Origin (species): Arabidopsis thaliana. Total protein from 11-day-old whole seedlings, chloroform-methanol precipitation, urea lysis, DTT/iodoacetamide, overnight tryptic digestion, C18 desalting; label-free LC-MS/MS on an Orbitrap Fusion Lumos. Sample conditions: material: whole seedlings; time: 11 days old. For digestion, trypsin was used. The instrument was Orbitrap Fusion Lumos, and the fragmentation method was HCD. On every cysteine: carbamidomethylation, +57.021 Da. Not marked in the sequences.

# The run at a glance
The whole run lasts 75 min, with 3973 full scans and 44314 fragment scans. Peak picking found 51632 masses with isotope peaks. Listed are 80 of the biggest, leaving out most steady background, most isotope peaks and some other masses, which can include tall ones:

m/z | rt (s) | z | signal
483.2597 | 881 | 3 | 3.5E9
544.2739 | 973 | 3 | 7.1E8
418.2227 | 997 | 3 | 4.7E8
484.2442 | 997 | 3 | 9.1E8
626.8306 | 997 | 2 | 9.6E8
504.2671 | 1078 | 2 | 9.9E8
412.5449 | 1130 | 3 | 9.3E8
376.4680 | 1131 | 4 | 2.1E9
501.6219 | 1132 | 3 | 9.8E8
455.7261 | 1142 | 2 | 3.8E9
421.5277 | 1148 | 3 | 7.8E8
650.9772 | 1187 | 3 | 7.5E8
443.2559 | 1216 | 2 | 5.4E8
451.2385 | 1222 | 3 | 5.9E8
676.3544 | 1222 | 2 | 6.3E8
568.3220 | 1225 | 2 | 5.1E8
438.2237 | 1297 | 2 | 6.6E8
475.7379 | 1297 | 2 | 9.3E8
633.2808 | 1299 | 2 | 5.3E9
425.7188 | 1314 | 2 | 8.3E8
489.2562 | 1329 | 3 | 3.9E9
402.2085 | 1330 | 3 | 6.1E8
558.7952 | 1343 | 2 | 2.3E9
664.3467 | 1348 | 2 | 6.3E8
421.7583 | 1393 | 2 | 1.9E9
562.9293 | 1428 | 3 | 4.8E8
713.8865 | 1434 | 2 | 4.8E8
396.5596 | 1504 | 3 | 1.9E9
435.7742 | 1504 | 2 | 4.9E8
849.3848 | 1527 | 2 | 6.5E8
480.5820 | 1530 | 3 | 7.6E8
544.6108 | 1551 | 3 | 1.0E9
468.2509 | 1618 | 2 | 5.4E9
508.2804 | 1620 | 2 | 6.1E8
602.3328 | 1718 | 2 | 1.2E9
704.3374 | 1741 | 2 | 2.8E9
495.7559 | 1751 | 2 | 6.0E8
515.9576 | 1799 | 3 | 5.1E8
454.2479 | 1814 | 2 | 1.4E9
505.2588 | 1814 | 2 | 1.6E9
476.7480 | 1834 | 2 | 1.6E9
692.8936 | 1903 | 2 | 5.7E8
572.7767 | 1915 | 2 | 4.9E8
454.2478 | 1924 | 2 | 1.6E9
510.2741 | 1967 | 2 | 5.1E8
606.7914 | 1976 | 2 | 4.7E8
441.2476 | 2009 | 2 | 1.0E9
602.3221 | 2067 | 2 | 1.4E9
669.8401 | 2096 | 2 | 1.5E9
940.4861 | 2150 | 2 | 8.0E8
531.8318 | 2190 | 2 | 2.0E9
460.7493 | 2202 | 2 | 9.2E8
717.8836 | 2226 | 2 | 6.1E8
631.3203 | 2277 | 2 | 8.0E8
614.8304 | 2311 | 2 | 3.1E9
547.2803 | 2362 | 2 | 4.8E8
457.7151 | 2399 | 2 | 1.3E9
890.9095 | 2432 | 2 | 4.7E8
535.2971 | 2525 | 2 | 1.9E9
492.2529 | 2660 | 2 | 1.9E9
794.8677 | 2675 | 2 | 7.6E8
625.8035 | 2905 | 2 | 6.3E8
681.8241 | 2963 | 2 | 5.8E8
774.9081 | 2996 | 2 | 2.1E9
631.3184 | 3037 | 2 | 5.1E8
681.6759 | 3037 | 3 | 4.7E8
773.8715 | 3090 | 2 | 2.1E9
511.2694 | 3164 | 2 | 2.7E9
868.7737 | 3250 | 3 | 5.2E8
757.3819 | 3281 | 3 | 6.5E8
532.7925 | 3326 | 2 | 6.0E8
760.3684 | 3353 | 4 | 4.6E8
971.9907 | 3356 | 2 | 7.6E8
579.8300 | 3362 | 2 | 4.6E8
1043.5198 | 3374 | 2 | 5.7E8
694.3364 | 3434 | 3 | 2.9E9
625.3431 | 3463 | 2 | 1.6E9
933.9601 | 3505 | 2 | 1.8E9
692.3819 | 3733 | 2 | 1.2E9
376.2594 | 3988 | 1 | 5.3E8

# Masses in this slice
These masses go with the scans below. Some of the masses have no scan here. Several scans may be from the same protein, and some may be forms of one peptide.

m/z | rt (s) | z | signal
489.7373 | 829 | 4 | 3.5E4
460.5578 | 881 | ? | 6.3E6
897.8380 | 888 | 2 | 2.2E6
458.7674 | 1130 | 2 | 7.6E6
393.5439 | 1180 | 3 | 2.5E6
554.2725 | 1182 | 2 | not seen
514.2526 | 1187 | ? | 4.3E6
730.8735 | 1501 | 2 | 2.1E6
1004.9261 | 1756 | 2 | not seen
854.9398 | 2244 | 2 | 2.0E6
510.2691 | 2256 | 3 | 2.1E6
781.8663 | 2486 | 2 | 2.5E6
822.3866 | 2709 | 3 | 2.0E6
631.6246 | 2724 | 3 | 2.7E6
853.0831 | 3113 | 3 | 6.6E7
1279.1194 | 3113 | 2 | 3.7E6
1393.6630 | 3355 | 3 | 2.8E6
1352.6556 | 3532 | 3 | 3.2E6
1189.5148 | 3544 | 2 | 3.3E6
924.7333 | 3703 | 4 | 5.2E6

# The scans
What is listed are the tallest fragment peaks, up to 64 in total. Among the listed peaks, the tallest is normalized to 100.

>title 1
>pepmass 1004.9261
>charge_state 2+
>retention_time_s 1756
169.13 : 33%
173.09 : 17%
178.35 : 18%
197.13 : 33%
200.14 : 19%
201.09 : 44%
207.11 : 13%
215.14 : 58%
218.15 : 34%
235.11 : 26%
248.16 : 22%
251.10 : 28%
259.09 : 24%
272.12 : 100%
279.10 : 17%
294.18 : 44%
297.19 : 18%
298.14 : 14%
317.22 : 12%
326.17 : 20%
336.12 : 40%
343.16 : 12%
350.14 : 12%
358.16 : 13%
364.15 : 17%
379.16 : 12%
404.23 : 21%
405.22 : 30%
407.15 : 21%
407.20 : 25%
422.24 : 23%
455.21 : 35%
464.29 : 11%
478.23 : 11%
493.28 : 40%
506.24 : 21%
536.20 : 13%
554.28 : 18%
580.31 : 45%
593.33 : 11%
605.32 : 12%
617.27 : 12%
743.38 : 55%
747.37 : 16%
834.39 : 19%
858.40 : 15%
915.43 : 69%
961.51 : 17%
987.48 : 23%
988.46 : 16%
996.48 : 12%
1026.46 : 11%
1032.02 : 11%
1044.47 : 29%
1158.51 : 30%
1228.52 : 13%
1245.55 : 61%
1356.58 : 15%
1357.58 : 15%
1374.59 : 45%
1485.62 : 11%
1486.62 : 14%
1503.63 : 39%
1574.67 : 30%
Peak labels: 294.18: y2+ +FK, 422.24: y3+ +Q, 493.28: y4+ +A, 580.31: y5+ +S, 743.38: y6+ +Y, 858.40: y7+ +D, 915.43: y8+ +G, 1044.47: y9+ +E, 1158.51: y10+ +N, 1245.55: y11+ +S, 1374.59: y12+ +E, 1503.63: y13+ +E, 1574.67: y14+ +A, 272.12: b3+ +VGD, 404.23: y3-H2O+, 405.22: y3-NH3+, 1026.46: y9-H2O+, 1228.52: y11-NH3+, 1356.58: y12-H2O+, 1357.58: y12-NH3+, 1485.62: y13-H2O+, 1486.62: y13-NH3+, 617.27: b6-H2O+, 173.09: internal AE-CO, 201.09: internal AE, 207.11: internal YA-CO, 235.11: internal YA, 251.10: internal YS, 259.09: internal EE, 279.10: internal DY, 336.12: internal GDY, 350.14: internal DYA, 364.15: internal YAE
Best hit: VGDYAEESNEGDYSAQFK - 0.99
Source protein: Probable proteasome inhibitor (At3g53970, Q9M330)

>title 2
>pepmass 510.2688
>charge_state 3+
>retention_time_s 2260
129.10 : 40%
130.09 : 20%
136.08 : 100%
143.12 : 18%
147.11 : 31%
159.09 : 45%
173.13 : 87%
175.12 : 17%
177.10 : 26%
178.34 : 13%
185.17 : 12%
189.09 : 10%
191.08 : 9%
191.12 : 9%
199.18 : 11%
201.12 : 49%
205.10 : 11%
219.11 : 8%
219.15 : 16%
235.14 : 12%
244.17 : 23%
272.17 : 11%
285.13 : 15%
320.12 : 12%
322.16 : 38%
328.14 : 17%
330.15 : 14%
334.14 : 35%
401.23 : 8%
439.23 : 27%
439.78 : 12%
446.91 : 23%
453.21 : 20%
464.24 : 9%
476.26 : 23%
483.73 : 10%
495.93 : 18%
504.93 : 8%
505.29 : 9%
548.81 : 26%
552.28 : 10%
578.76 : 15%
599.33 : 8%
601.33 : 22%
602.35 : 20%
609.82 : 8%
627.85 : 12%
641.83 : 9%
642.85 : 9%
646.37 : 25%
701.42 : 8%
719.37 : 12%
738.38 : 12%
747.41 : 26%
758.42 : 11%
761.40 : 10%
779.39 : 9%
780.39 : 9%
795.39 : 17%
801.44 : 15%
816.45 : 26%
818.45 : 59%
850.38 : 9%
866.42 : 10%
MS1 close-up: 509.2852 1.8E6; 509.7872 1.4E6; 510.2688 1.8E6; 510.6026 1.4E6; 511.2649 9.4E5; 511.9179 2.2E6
Peak labels: none made
Best hit: no confident match

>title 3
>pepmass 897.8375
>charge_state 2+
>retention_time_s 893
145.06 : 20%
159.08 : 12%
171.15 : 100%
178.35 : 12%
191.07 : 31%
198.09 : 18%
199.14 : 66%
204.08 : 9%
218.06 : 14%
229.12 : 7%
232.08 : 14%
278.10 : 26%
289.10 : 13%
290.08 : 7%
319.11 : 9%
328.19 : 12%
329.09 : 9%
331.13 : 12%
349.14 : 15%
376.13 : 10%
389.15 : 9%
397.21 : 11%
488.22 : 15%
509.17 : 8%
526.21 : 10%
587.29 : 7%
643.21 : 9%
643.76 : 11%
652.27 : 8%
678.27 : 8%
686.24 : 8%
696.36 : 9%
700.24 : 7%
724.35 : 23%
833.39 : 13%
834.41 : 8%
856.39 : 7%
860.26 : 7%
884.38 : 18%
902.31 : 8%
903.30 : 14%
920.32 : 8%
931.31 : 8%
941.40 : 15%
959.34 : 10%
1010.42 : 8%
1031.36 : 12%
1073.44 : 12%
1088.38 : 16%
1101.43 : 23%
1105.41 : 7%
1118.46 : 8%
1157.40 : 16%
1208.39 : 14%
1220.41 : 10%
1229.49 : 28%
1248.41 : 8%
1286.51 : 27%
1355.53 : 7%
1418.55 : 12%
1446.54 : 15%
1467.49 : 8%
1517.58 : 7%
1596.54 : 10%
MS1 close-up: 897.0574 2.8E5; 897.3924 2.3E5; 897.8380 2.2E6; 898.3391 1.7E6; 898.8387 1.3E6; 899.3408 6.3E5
Peak labels: 191.07: y2+ +GD, 278.10: y3+ +S, 349.14: y4+ +A, 509.17: y5+ +C, 1208.39: y11+, 1467.49: y13+ +CV, 1596.54: y14+ +E, 199.14: b2+ +VV, 328.19: b3+ +E, 488.22: b4+ +C, 587.29: b5+ +V, 724.35: b6+ +H, 884.38: b7+ +C, 941.40: b8+ +G, 1101.43: b9+ +C, 1229.49: b10+ +Q, 1286.51: b11+ +G, 643.76: b11++, 1446.54: b12+ +C, 1517.58: b13+ +A, 331.13: y4-H2O+, 171.15: a2+, 696.36: a6+, 1073.44: a9+, 1418.55: a12+, 145.06: internal SG, 159.08: internal AS, 204.08: internal CA-CO, 218.06: internal CG, 229.12: internal VE, 232.08: internal CA, 289.10: internal CQ, 290.08: internal EC, 319.11: internal CAS, 376.13: internal GCAS, 389.15: internal VEC, 526.21: internal ECVH
Best hit: VVECVHCGCQGCASGD - 0.99
Source protein: hypothetical protein (At4g21110, A0A384L3G1)

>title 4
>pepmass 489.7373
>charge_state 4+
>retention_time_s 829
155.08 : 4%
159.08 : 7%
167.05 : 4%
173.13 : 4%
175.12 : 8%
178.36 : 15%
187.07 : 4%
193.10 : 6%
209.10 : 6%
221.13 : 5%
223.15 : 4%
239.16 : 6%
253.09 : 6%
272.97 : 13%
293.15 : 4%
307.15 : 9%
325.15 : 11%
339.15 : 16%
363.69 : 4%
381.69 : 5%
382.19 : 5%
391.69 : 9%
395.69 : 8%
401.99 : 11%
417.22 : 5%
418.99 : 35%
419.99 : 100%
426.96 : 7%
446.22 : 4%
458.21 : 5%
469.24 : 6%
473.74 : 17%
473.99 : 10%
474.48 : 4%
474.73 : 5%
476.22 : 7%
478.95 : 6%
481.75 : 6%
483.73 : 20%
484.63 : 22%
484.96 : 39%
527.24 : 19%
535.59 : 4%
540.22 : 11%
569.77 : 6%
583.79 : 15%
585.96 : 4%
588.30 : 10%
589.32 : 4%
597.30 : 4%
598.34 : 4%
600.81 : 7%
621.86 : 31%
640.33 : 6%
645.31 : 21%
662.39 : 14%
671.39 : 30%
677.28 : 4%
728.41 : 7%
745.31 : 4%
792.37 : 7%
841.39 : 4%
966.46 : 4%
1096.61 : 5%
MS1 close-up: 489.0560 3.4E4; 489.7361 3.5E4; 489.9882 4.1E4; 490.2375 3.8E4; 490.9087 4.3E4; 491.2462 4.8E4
Peak labels: 175.12: y1+ +R, 417.22: y5+, 645.31: y8+ +GGN, 391.69: y9++ +H, 483.73: y11++ +PS, 527.24: y12++ +S, 583.79: y13++ +I, 640.33: y14++ +L, 209.10: b2+ +HA, 540.22: b5+ +SPM(ox), 677.28: b6+ +H, 339.15: b6++, 395.69: b7++ +L, 474.73: y11-H2O++, 476.22: b5-CH4SO+, 473.74: p-CH4SO++++, 473.99: p-CH4SO++++ isotope
Best hit: HASPM(ox)HLISPSHGGNGGGAR - 0.99
Source protein: HnRNP-like protein (At4g26650, Q9SU99)

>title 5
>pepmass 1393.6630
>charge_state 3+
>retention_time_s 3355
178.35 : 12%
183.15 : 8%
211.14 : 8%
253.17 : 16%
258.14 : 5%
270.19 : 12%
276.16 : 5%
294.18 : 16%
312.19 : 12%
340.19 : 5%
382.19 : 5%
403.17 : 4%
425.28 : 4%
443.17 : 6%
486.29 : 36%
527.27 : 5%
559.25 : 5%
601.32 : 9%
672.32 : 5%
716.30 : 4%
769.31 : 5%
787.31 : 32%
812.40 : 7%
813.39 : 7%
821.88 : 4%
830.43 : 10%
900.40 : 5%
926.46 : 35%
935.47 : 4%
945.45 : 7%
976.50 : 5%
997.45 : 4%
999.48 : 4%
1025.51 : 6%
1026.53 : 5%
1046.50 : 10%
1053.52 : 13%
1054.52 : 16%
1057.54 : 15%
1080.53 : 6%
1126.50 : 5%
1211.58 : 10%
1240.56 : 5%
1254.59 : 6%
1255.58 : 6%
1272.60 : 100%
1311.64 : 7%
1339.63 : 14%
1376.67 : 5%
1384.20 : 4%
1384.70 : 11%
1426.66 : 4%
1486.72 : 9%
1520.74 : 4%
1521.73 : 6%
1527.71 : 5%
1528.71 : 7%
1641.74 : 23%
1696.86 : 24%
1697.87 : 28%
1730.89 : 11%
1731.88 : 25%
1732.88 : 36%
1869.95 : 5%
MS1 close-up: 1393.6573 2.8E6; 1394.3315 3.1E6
Peak labels: 276.16: y2+ +EK, 486.29: y4+ +PI, 601.32: y5+ +D, 830.43: y7+ +TQ, 945.45: y8+ +D, 1046.50: y9+ +T, 1272.60: y11+ +PE, 1486.72: y13+ +TI, 1696.86: y15+ +PL, 1376.67: y25++, 270.19: b2+ +IR, 527.27: b4+ +PC, 812.40: b7+ +PST, 926.46: b8+ +N, 1080.53: b10+ +PG, 1240.56: b11+ +C, 1339.63: b12+ +V, 1426.66: b13+ +S, 1527.71: b14+ +T, 1641.74: b15+ +N, 258.14: y2-H2O+, 1254.59: y11-H2O+, 1255.58: y11-NH3+, 1211.58: y22-H2O++, 253.17: b2-NH3+, 1311.64: a12+, 183.15: internal PL-CO, 211.14: internal PL, 294.18: internal PLT-H2O, 312.19: internal PLT, 340.19: internal IPE, 425.28: internal PLTI, 443.17: internal PETD, 1528.71: b14+ isotope, 1697.87: y15+ isotope
Best hit: IRPCPSTNPGCVSTNPTSSSFSFPLTIPETDTQDPIEK at M+1 - 0.99
Source protein: Thylakoid lumenal 17.9 kDa protein, chloroplastic (At4g24930, Q9SW33)

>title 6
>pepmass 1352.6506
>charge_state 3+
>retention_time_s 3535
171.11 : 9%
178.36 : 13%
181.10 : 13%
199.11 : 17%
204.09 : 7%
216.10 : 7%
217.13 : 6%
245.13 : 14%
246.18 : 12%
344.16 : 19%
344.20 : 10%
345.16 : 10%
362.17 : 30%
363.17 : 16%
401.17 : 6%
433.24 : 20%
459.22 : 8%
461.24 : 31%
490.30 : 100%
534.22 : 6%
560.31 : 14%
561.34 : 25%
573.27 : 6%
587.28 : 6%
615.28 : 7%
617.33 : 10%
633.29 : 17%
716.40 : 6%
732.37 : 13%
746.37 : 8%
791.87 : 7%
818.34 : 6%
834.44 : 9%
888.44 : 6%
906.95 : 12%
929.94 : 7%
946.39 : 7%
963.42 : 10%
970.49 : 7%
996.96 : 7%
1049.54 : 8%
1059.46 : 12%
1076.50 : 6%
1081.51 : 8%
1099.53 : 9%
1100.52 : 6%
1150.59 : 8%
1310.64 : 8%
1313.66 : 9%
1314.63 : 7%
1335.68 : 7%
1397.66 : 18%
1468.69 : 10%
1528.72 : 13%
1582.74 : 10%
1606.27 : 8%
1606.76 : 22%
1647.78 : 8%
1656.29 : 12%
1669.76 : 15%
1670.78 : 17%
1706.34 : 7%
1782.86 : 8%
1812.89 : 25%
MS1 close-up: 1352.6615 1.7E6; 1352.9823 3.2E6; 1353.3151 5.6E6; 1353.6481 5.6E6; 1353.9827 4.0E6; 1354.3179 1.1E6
Peak labels: 246.18: y2+ +VK, 490.30: y4+ +PF, 561.34: y5+ +A, 834.44: y7+ +CL, 1049.54: y9+ +TN, 1150.59: y10+ +T, 1310.64: y11+ +C, 1397.66: y12+ +S, 1468.69: y13+ +A, 1582.74: y14+ +N, 791.87: y14++, 1669.76: y15+ +S, 1782.86: y16+ +I, 1606.27: y29++, 746.37: b7+, 344.16: internal PTY-H2O, 344.20: internal PFV, 345.16: internal CLA, 362.17: internal PTY, 461.24: internal PTYV, 560.31: internal PTYVV, 617.33: internal PTYVVG, 1606.76: y29++ isotope, 1670.78: y15+ isotope
Best hit: GDIPTYVVGVNAELYSHEDTIISNASCTTNCLAPFVK - 0.90
Source protein: Glyceraldehyde-3-phosphate dehydrogenase GAPA2, chloroplastic (GAPA2, Q9LPW0)

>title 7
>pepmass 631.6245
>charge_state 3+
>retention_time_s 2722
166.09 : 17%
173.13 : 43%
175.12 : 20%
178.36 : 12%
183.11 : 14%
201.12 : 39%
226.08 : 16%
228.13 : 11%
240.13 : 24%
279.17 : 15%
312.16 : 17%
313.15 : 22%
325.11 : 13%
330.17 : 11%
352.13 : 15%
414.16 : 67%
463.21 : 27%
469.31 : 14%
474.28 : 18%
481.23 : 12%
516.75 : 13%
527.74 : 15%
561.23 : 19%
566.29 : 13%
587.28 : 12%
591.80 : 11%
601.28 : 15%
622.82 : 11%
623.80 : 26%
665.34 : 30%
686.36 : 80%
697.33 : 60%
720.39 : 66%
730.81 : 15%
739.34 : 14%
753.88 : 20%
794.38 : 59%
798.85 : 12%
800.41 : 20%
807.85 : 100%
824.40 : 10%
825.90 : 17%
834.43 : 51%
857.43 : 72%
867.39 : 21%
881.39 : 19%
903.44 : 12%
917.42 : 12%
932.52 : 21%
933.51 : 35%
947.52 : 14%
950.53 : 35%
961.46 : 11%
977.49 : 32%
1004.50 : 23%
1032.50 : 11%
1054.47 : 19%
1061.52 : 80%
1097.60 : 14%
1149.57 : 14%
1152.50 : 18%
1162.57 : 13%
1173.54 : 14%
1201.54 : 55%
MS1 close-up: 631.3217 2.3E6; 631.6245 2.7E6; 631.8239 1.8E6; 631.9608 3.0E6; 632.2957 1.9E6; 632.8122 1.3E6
Peak labels: 279.17: y2+ +FI, 481.23: y4+ +SD, 463.21: b6+, 917.42: b10+, 1054.47: b11+ +H, 527.74: b11++, 1201.54: b12+ +F, 601.28: b12++, 807.85: b17++, 881.39: b18++ +F, 798.85: b17-H2O++
Best hit: GPGGGHPDLEHFPGGSDFI - 0.90
Source protein: Probable proteasome inhibitor (At3g53970, Q9M330)
Further peaks fit a co-eluting peptide: VTGFGNPDWLR/2 at m/z 631.32, with 175.12: y1+, 201.12: b2+, 474.28: y3+, 686.36: y5+, 800.41: y6+, 857.43: y7+, 1004.50: y8+, 1061.52: y9+, 1162.57: y10+

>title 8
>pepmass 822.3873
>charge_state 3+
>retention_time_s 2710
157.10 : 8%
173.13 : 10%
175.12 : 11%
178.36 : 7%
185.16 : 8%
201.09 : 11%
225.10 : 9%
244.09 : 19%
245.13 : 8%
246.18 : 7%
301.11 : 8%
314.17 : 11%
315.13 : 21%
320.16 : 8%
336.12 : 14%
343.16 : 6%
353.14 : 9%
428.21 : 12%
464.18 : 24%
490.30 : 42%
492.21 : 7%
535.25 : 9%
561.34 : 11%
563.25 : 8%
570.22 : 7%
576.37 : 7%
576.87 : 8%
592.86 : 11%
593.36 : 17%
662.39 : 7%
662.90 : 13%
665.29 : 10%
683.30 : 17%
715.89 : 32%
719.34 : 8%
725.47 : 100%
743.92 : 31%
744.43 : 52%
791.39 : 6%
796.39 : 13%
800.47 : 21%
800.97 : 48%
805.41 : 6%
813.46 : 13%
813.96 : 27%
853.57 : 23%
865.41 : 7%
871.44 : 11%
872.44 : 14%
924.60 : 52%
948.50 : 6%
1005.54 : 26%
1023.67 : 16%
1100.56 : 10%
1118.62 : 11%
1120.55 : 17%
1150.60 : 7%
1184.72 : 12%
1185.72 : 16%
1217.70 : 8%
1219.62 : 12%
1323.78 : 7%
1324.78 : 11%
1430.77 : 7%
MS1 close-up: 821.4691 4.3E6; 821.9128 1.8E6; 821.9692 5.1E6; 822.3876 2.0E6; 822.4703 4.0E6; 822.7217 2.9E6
Compared with scan 6, the neutral mass is about 1590.79 Da lighter. The peaks in common include scan 6's y2+, y4+, y5+ and y10+.
Peak labels: 246.18: y2+ +VK, 490.30: y4+ +PF, 561.34: y5+ +A, 948.50: y8+ +NCL, 1150.60: y10+ +TT, 225.10: b2+ +SH, 570.22: b5+ +EDT, 683.30: b6+ +I, 796.39: b7+ +I, 665.29: b6-H2O+, 865.41: b8-H2O+
Best hit: SHEDTIISNASCTTNCLAPFVK - 0.90
Source protein: Glyceraldehyde-3-phosphate dehydrogenase GAPA2, chloroplastic (GAPA2, Q9LPW0)

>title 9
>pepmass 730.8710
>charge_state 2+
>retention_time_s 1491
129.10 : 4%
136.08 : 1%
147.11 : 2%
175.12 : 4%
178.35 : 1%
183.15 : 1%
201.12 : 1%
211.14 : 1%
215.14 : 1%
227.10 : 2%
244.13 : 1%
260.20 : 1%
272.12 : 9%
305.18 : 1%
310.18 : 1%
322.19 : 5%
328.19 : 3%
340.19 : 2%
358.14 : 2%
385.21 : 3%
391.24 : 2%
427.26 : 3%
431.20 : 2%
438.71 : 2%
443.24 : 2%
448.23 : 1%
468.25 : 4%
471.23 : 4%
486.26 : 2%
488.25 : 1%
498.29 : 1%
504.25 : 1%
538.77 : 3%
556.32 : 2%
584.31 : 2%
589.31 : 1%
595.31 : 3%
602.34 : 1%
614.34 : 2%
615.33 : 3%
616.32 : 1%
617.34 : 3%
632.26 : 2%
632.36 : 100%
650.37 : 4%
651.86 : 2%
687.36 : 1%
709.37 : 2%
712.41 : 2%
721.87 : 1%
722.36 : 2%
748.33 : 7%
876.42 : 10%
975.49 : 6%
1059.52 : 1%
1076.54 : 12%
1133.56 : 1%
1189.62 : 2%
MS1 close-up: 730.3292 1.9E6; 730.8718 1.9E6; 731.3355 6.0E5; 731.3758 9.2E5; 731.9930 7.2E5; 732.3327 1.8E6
Peak labels: 175.12: y1+ +R, 504.25: y4+ +QNS, 748.33: y6+ +DE, 876.42: y7+ +K, 438.71: y7++, 975.49: y8+ +V, 488.25: y8++, 1076.54: y9+ +T, 538.77: y9++, 1189.62: y10+ +I, 595.31: y10++, 651.86: y11++ +I, 272.12: b2+ +(carb)-DI, 385.21: b3+ +I, 486.26: b4+ +T, 1059.52: y9-NH3+, 468.25: b4-H2O+, 244.13: a2+, 721.87: p-H2O++, 722.36: p-NH3++
Best hit: (carb)-DIITVKDEQNSR - 0.80
Source protein: Small ribosomal subunit protein uS4c (rps4, P56799), if the peptide is right

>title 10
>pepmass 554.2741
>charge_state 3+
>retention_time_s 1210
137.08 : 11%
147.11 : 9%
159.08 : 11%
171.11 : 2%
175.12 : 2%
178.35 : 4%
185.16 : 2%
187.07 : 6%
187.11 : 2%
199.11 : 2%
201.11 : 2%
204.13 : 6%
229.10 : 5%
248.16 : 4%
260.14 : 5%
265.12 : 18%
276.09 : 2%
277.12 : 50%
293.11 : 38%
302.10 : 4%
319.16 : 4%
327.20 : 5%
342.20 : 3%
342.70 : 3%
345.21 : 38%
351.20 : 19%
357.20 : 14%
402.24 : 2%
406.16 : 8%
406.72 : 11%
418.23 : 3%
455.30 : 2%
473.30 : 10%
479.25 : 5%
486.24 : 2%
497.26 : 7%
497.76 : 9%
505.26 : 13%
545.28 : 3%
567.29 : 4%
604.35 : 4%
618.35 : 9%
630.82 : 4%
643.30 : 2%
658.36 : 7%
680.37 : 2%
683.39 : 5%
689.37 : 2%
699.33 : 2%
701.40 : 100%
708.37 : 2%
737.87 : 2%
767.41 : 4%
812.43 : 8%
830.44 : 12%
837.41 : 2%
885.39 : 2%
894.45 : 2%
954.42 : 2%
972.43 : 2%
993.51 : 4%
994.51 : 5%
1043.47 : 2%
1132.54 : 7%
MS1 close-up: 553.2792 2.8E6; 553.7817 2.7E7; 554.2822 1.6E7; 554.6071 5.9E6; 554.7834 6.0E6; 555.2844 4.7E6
Peak labels: 147.11: y1+ +K, 204.13: y2+ +G, 319.16: y3+ +D, 418.23: y4+ +V, 505.26: y5+ +S, 618.35: y6+ +L, 1132.54: y12+, 630.82: y13++ +K, 737.87: y15++ +DV, 187.07: b2+ +DA, 302.10: b3+ +D, 885.39: b9+, 972.43: b10+ +S, 1043.47: b11+ +A, 187.11: y2-NH3+, 201.11: y4-NH3++, 954.42: b10-H2O+, 159.08: a2+
Best hit: DADVKPSGDSALSVDGK - 0.99
Source protein: Glyceraldehyde-3-phosphate dehydrogenase GAPA2, chloroplastic (GAPA2, Q9LPW0)

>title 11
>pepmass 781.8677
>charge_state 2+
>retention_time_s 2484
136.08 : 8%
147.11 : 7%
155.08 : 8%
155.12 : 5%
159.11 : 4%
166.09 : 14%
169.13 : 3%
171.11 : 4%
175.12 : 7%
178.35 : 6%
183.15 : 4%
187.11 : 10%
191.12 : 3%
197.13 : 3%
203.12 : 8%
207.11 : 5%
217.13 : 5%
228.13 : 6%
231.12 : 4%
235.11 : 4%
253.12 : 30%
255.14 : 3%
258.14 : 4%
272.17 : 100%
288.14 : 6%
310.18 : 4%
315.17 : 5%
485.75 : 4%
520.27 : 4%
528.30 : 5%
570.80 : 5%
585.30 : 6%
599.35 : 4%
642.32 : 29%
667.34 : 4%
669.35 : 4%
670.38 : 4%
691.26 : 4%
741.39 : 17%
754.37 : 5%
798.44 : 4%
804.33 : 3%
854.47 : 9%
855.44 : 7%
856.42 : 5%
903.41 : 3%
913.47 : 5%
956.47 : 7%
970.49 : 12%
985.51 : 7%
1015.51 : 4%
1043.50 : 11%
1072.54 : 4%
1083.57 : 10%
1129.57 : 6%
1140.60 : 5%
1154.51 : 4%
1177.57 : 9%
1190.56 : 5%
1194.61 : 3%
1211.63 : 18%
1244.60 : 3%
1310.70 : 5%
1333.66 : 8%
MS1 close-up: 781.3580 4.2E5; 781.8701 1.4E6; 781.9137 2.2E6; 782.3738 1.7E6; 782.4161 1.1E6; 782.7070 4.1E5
Peak labels: 175.12: y1+ +R, 272.17: y2+ +P, 585.30: y5+ +PTD, 642.32: y6+ +G, 741.39: y7+ +V, 854.47: y8+ +L, 985.51: y9+ +M, 1072.54: y10+ +S, 1129.57: y11+ +G, 1244.60: y12+ +D, 255.14: y2-NH3+, 691.26: b8-H2O+, 804.33: b9-H2O+, 903.41: b10-H2O+
Best hit: GGFGDGSMLVGPTDPR - 0.99
Source protein: Probable proteasome inhibitor (At3g53970, Q9M330)
Further peaks fit a co-eluting peptide: FAGPFSTTSFSTNAK/2 at m/z 781.88, with 147.11: y1+, 520.27: y5+, 667.34: y6+, 754.37: y7+, 956.47: y9+, 1043.50: y10+, 1190.56: y11+

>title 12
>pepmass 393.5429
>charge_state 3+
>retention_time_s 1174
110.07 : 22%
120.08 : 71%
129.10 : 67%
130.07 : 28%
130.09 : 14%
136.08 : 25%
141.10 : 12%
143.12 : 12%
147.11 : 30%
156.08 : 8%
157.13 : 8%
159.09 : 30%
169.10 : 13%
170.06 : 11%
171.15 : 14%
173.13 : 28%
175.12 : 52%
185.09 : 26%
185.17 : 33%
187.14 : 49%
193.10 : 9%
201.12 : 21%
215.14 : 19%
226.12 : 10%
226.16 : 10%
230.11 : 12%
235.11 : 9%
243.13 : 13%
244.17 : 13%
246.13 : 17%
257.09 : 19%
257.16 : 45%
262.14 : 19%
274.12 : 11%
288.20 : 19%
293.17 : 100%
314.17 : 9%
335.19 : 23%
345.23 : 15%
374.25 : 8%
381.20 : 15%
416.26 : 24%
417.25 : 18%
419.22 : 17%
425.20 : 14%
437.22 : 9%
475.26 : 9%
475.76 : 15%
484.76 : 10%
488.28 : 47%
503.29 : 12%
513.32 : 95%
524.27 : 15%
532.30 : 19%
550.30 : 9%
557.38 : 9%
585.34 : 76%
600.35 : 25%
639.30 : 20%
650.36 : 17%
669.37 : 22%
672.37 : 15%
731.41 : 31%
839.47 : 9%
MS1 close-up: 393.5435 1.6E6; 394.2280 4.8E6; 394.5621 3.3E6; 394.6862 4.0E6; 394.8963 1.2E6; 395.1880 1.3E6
Peak labels: 175.12: y1+ +R, 374.25: y3+ +AK, 503.29: y4+ +E, 650.36: y5+ +F, 215.14: b2+ +TL, 381.20: y6-NH3++, 187.14: a2+, 120.08: imm F
Best hit: TLADQFEAKR - 0.99
Source protein: Large ribosomal subunit protein eL19z (RPL19B, Q9LUQ6)
Further peaks fit a co-eluting peptide: LSPAELR/2 at m/z 393.23, with 201.12: b2+, 288.20: y2+, 417.25: y3+, 488.28: y4+, 585.34: y5+, 672.37: y6+

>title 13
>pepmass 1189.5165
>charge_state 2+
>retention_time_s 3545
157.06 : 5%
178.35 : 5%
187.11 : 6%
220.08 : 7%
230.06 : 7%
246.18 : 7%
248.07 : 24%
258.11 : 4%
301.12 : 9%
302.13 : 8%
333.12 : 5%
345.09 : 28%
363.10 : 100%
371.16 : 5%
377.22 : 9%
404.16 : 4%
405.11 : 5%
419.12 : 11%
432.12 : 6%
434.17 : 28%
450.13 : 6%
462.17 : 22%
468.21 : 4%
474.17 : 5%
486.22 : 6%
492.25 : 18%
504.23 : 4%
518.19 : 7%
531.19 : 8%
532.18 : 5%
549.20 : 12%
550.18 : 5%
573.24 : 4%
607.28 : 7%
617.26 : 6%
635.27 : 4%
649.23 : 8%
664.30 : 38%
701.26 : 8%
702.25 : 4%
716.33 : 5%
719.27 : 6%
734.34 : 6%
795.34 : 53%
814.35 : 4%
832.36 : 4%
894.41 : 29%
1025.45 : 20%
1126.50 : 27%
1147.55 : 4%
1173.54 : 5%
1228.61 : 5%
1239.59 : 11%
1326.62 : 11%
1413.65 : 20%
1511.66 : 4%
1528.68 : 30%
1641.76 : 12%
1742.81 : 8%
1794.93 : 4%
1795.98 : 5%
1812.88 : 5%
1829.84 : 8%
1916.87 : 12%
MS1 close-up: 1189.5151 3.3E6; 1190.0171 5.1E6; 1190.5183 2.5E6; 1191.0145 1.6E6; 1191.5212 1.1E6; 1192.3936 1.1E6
Peak labels: 246.18: y2+ +VK, 377.22: y3+ +M, 492.25: y4+ +D, 607.28: y5+ +D, 664.30: y6+ +G, 795.34: y7+ +M, 894.41: y8+ +V, 1025.45: y9+ +M, 1126.50: y10+ +T, 1239.59: y11+ +L, 1326.62: y12+ +S, 1413.65: y13+ +S, 1528.68: y14+ +D, 1641.76: y15+ +I, 1742.81: y16+ +T, 1829.84: y17+ +S, 1916.87: y18+ +S, 248.07: b2+ +CS, 363.10: b3+ +D, 462.17: b4+ +V, 549.20: b5+ +S, 230.06: b2-H2O+, 345.09: b3-H2O+, 531.19: b5-H2O+, 719.27: b7-H2O+, 220.08: a2+, 434.17: a4+, 187.11: internal VS, 302.13: internal SDV, 419.12: internal MGDD
Best hit: CSDVSSTIDSSLTMVMGDDMVK - 0.99
Source protein: Glyceraldehyde-3-phosphate dehydrogenase GAPA2, chloroplastic (GAPA2, Q9LPW0)

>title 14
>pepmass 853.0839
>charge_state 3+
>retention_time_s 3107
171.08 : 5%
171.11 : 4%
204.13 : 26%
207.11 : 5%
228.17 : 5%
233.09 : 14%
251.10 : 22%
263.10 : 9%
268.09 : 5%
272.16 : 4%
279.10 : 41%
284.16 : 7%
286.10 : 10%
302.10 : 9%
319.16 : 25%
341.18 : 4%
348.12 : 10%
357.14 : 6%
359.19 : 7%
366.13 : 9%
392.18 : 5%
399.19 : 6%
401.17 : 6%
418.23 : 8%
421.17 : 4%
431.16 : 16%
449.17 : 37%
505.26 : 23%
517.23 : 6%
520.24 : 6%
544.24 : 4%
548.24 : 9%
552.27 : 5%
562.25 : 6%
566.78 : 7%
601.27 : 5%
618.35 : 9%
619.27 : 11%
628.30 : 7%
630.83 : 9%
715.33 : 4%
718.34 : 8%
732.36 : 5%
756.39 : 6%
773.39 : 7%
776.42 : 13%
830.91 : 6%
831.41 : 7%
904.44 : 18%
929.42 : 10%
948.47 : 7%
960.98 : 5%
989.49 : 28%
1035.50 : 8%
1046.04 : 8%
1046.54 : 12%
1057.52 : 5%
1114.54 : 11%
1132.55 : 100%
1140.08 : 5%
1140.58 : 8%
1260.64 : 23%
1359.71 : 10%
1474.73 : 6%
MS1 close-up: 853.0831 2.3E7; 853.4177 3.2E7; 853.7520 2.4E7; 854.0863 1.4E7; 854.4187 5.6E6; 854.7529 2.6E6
Relative to scan 10, the neutral mass is about 896.43 Da heavier. Shared peaks include that scan's y2+, y3+, y4+, y5+, y6+, y12+ and y13++.
Peak labels: 204.13: y2+ +GK, 319.16: y3+ +D, 418.23: y4+ +V, 505.26: y5+ +S, 618.35: y6+ +L, 776.42: y8+ +SA, 948.47: y10+ +GD, 1035.50: y11+ +S, 1132.55: y12+ +P, 566.78: y12++, 1260.64: y13+ +K, 630.83: y13++, 1359.71: y14+ +V, 1474.73: y15+ +D, 773.39: y16++ +A, 830.91: y17++ +D, 904.44: y18++ +F, 960.98: y19++ +I, 989.49: y20++ +G, 1046.04: y21++ +L, 1140.08: y23++ +ST, 279.10: b2+ +YD, 366.13: b3+ +S, 1114.54: y12-H2O+, 348.12: b3-H2O+, 449.17: b4-H2O+, 562.25: b5-H2O+, 619.27: b6-H2O+, 732.36: b7-H2O+, 251.10: a2+, 171.11: internal LG, 228.17: internal VK, 263.10: internal FD, 272.16: internal TLG, 302.10: internal DAD, 357.14: internal PSGD, 359.19: internal STLG, 401.17: internal DADV, 831.41: y17++ isotope, 1046.54: y21++ isotope, 1140.58: y23++ isotope
Best hit: YDSTLGIFDADVKPSGDSALSVDGK - 0.99
Source protein: Glyceraldehyde-3-phosphate dehydrogenase GAPA2, chloroplastic (GAPA2, Q9LPW0)

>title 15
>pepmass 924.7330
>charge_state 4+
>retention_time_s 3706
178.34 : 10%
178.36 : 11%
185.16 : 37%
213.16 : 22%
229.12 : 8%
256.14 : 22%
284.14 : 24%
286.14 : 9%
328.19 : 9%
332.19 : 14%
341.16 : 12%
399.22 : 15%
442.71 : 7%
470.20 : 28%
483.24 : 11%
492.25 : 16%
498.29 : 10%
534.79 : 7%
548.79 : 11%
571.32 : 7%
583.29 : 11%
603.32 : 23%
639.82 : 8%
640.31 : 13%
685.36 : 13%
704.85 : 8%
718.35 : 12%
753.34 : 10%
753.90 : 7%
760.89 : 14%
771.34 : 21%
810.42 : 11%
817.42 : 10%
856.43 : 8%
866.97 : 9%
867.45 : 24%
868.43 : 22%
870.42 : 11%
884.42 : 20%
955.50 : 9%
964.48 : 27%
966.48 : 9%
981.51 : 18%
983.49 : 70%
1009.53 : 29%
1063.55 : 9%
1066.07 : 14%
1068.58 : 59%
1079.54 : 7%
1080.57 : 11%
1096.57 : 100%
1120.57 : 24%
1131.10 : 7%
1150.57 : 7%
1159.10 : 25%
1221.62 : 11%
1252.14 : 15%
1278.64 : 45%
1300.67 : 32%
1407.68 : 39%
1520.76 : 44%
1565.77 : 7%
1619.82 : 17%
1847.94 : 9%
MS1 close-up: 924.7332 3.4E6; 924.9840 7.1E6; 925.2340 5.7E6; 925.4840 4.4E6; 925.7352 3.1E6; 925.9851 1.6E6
Peak labels: 332.19: y4+, 603.32: y6+ +RD, 718.35: y7+ +D, 817.42: y8+ +V, 964.48: y9+ +F, 1063.55: y10+ +V, 1120.57: y11+ +G, 1221.62: y12+ +T, 1278.64: y13+ +G, 639.82: y13++, 1407.68: y14+ +E, 1520.76: y15+ +I, 760.89: y15++, 1619.82: y16+ +V, 810.42: y16++, 866.97: y17++ +L, 1847.94: y18+ +D, 1009.53: y20++ +GI, 1066.07: y21++ +L, 1159.10: y23++ +GE, 1252.14: y24++ +W, 1300.67: y25++ +P, 867.45: y25+++, 213.16: b2+ +IV, 571.32: b5+ +SDR, 685.36: b6+ +N, 983.49: b9+ +PSN, 492.25: b9++, 1096.57: b10+ +L, 548.79: b10++, 1565.77: b14+, 483.24: b9-H2O++, 1079.54: b10-NH3+, 185.16: a2+, 955.50: a9+, 1068.58: a10+, 229.12: internal ID, 256.14: internal PW-CO, 284.14: internal PW, 286.14: internal GID, 328.19: internal DLV, 341.16: internal PWG, 399.22: internal LGID, 470.20: internal PWGE, 583.29: internal PWGEL
Best hit: IVSDRNPSNLPWGELGIDLVIEGTGVFVDRDGAGK - 0.99
Source protein: Glyceraldehyde-3-phosphate dehydrogenase GAPA2, chloroplastic (GAPA2, Q9LPW0)

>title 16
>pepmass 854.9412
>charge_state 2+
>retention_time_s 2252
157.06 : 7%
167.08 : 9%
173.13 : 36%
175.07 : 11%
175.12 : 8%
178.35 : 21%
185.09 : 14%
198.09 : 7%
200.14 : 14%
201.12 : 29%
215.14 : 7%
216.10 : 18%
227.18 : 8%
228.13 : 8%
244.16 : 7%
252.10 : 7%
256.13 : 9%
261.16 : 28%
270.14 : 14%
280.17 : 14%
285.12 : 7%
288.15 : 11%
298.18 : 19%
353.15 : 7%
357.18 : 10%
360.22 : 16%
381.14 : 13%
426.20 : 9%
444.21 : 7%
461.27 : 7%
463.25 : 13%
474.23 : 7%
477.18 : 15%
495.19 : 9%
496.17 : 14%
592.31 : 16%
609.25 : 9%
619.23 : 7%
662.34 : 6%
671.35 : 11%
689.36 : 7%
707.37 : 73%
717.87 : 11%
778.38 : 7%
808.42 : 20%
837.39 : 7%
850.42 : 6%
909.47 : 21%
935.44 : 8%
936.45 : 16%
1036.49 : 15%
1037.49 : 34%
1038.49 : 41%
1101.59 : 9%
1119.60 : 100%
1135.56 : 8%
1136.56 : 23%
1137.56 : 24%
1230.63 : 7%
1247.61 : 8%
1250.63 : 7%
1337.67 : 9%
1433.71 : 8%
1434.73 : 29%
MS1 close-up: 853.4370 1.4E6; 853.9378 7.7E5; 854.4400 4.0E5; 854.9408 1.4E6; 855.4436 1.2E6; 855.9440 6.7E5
Peak labels: 463.25: y4+, 707.37: y6+ +PF, 808.42: y7+ +T, 909.47: y8+ +T, 1119.60: y10+ +PL, 201.12: b2+ +SL, 288.15: b3+ +S, 592.31: y5-H2O+, 689.36: y6-H2O+, 1101.59: y10-H2O+, 1230.63: y11-NH3+, 270.14: b3-H2O+, 357.18: b4-H2O+, 444.21: b5-H2O+, 173.13: a2+, 474.23: internal PFTQ
Best hit: SLSSSQPLTTPFTQSK - 0.90
Source protein: Thylakoid lumenal 17.9 kDa protein, chloroplastic (At4g24930, Q9SW33)

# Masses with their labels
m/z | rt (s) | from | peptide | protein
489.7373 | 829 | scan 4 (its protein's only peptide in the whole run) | HASPM(ox)HLISPSHGGNGGGAR | HnRNP-like protein (Q9SU99) (rests on one peptide)
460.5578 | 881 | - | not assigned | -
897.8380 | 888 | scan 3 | VVECVHCGCQGCASGD | hypothetical protein (A0A384L3G1)
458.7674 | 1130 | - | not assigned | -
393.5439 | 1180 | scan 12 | TLADQFEAKR | RPL19B
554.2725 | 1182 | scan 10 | DADVKPSGDSALSVDGK | GAPA2
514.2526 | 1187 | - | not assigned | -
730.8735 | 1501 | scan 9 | (carb)-DIITVKDEQNSR (uncertain) | rps4, if the peptide is right
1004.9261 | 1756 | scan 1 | VGDYAEESNEGDYSAQFK | At3g53970
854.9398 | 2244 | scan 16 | SLSSSQPLTTPFTQSK | At4g24930
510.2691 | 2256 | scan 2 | not assigned | -
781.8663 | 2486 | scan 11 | GGFGDGSMLVGPTDPR | At3g53970
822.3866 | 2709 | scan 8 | SHEDTIISNASCTTNCLAPFVK | GAPA2
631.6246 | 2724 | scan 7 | GPGGGHPDLEHFPGGSDFI | At3g53970
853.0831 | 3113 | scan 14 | YDSTLGIFDADVKPSGDSALSVDGK | GAPA2
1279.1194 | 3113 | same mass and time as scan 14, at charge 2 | YDSTLGIFDADVKPSGDSALSVDGK | GAPA2
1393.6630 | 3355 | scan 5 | IRPCPSTNPGCVSTNPTSSSFSFPLTIPETDTQDPIEK at M+1 | At4g24930
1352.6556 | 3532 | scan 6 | GDIPTYVVGVNAELYSHEDTIISNASCTTNCLAPFVK | GAPA2
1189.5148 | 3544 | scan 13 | CSDVSSTIDSSLTMVMGDDMVK | GAPA2
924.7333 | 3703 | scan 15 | IVSDRNPSNLPWGELGIDLVIEGTGVFVDRDGAGK | GAPA2

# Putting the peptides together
- Scans 1, 7 and 11: 3 peptides of Probable proteasome inhibitor (At3g53970, Q9M330). These scans cover residues 117-134, 218-233 and 284-302 of its 302 residues.
- Scans 5 and 16: 2 peptides of Thylakoid lumenal 17.9 kDa protein, chloroplastic (At4g24930, Q9SW33). These scans cover residues 66-81 and 92-129 of its 225 residues.
- Scans 6, 8, 10, 13, 14 and 15: 6 peptides of Glyceraldehyde-3-phosphate dehydrogenase GAPA2, chloroplastic (GAPA2, Q9LPW0). These scans cover residues 111-135, 139-173, 190-226 and 351-372 of its 399 residues.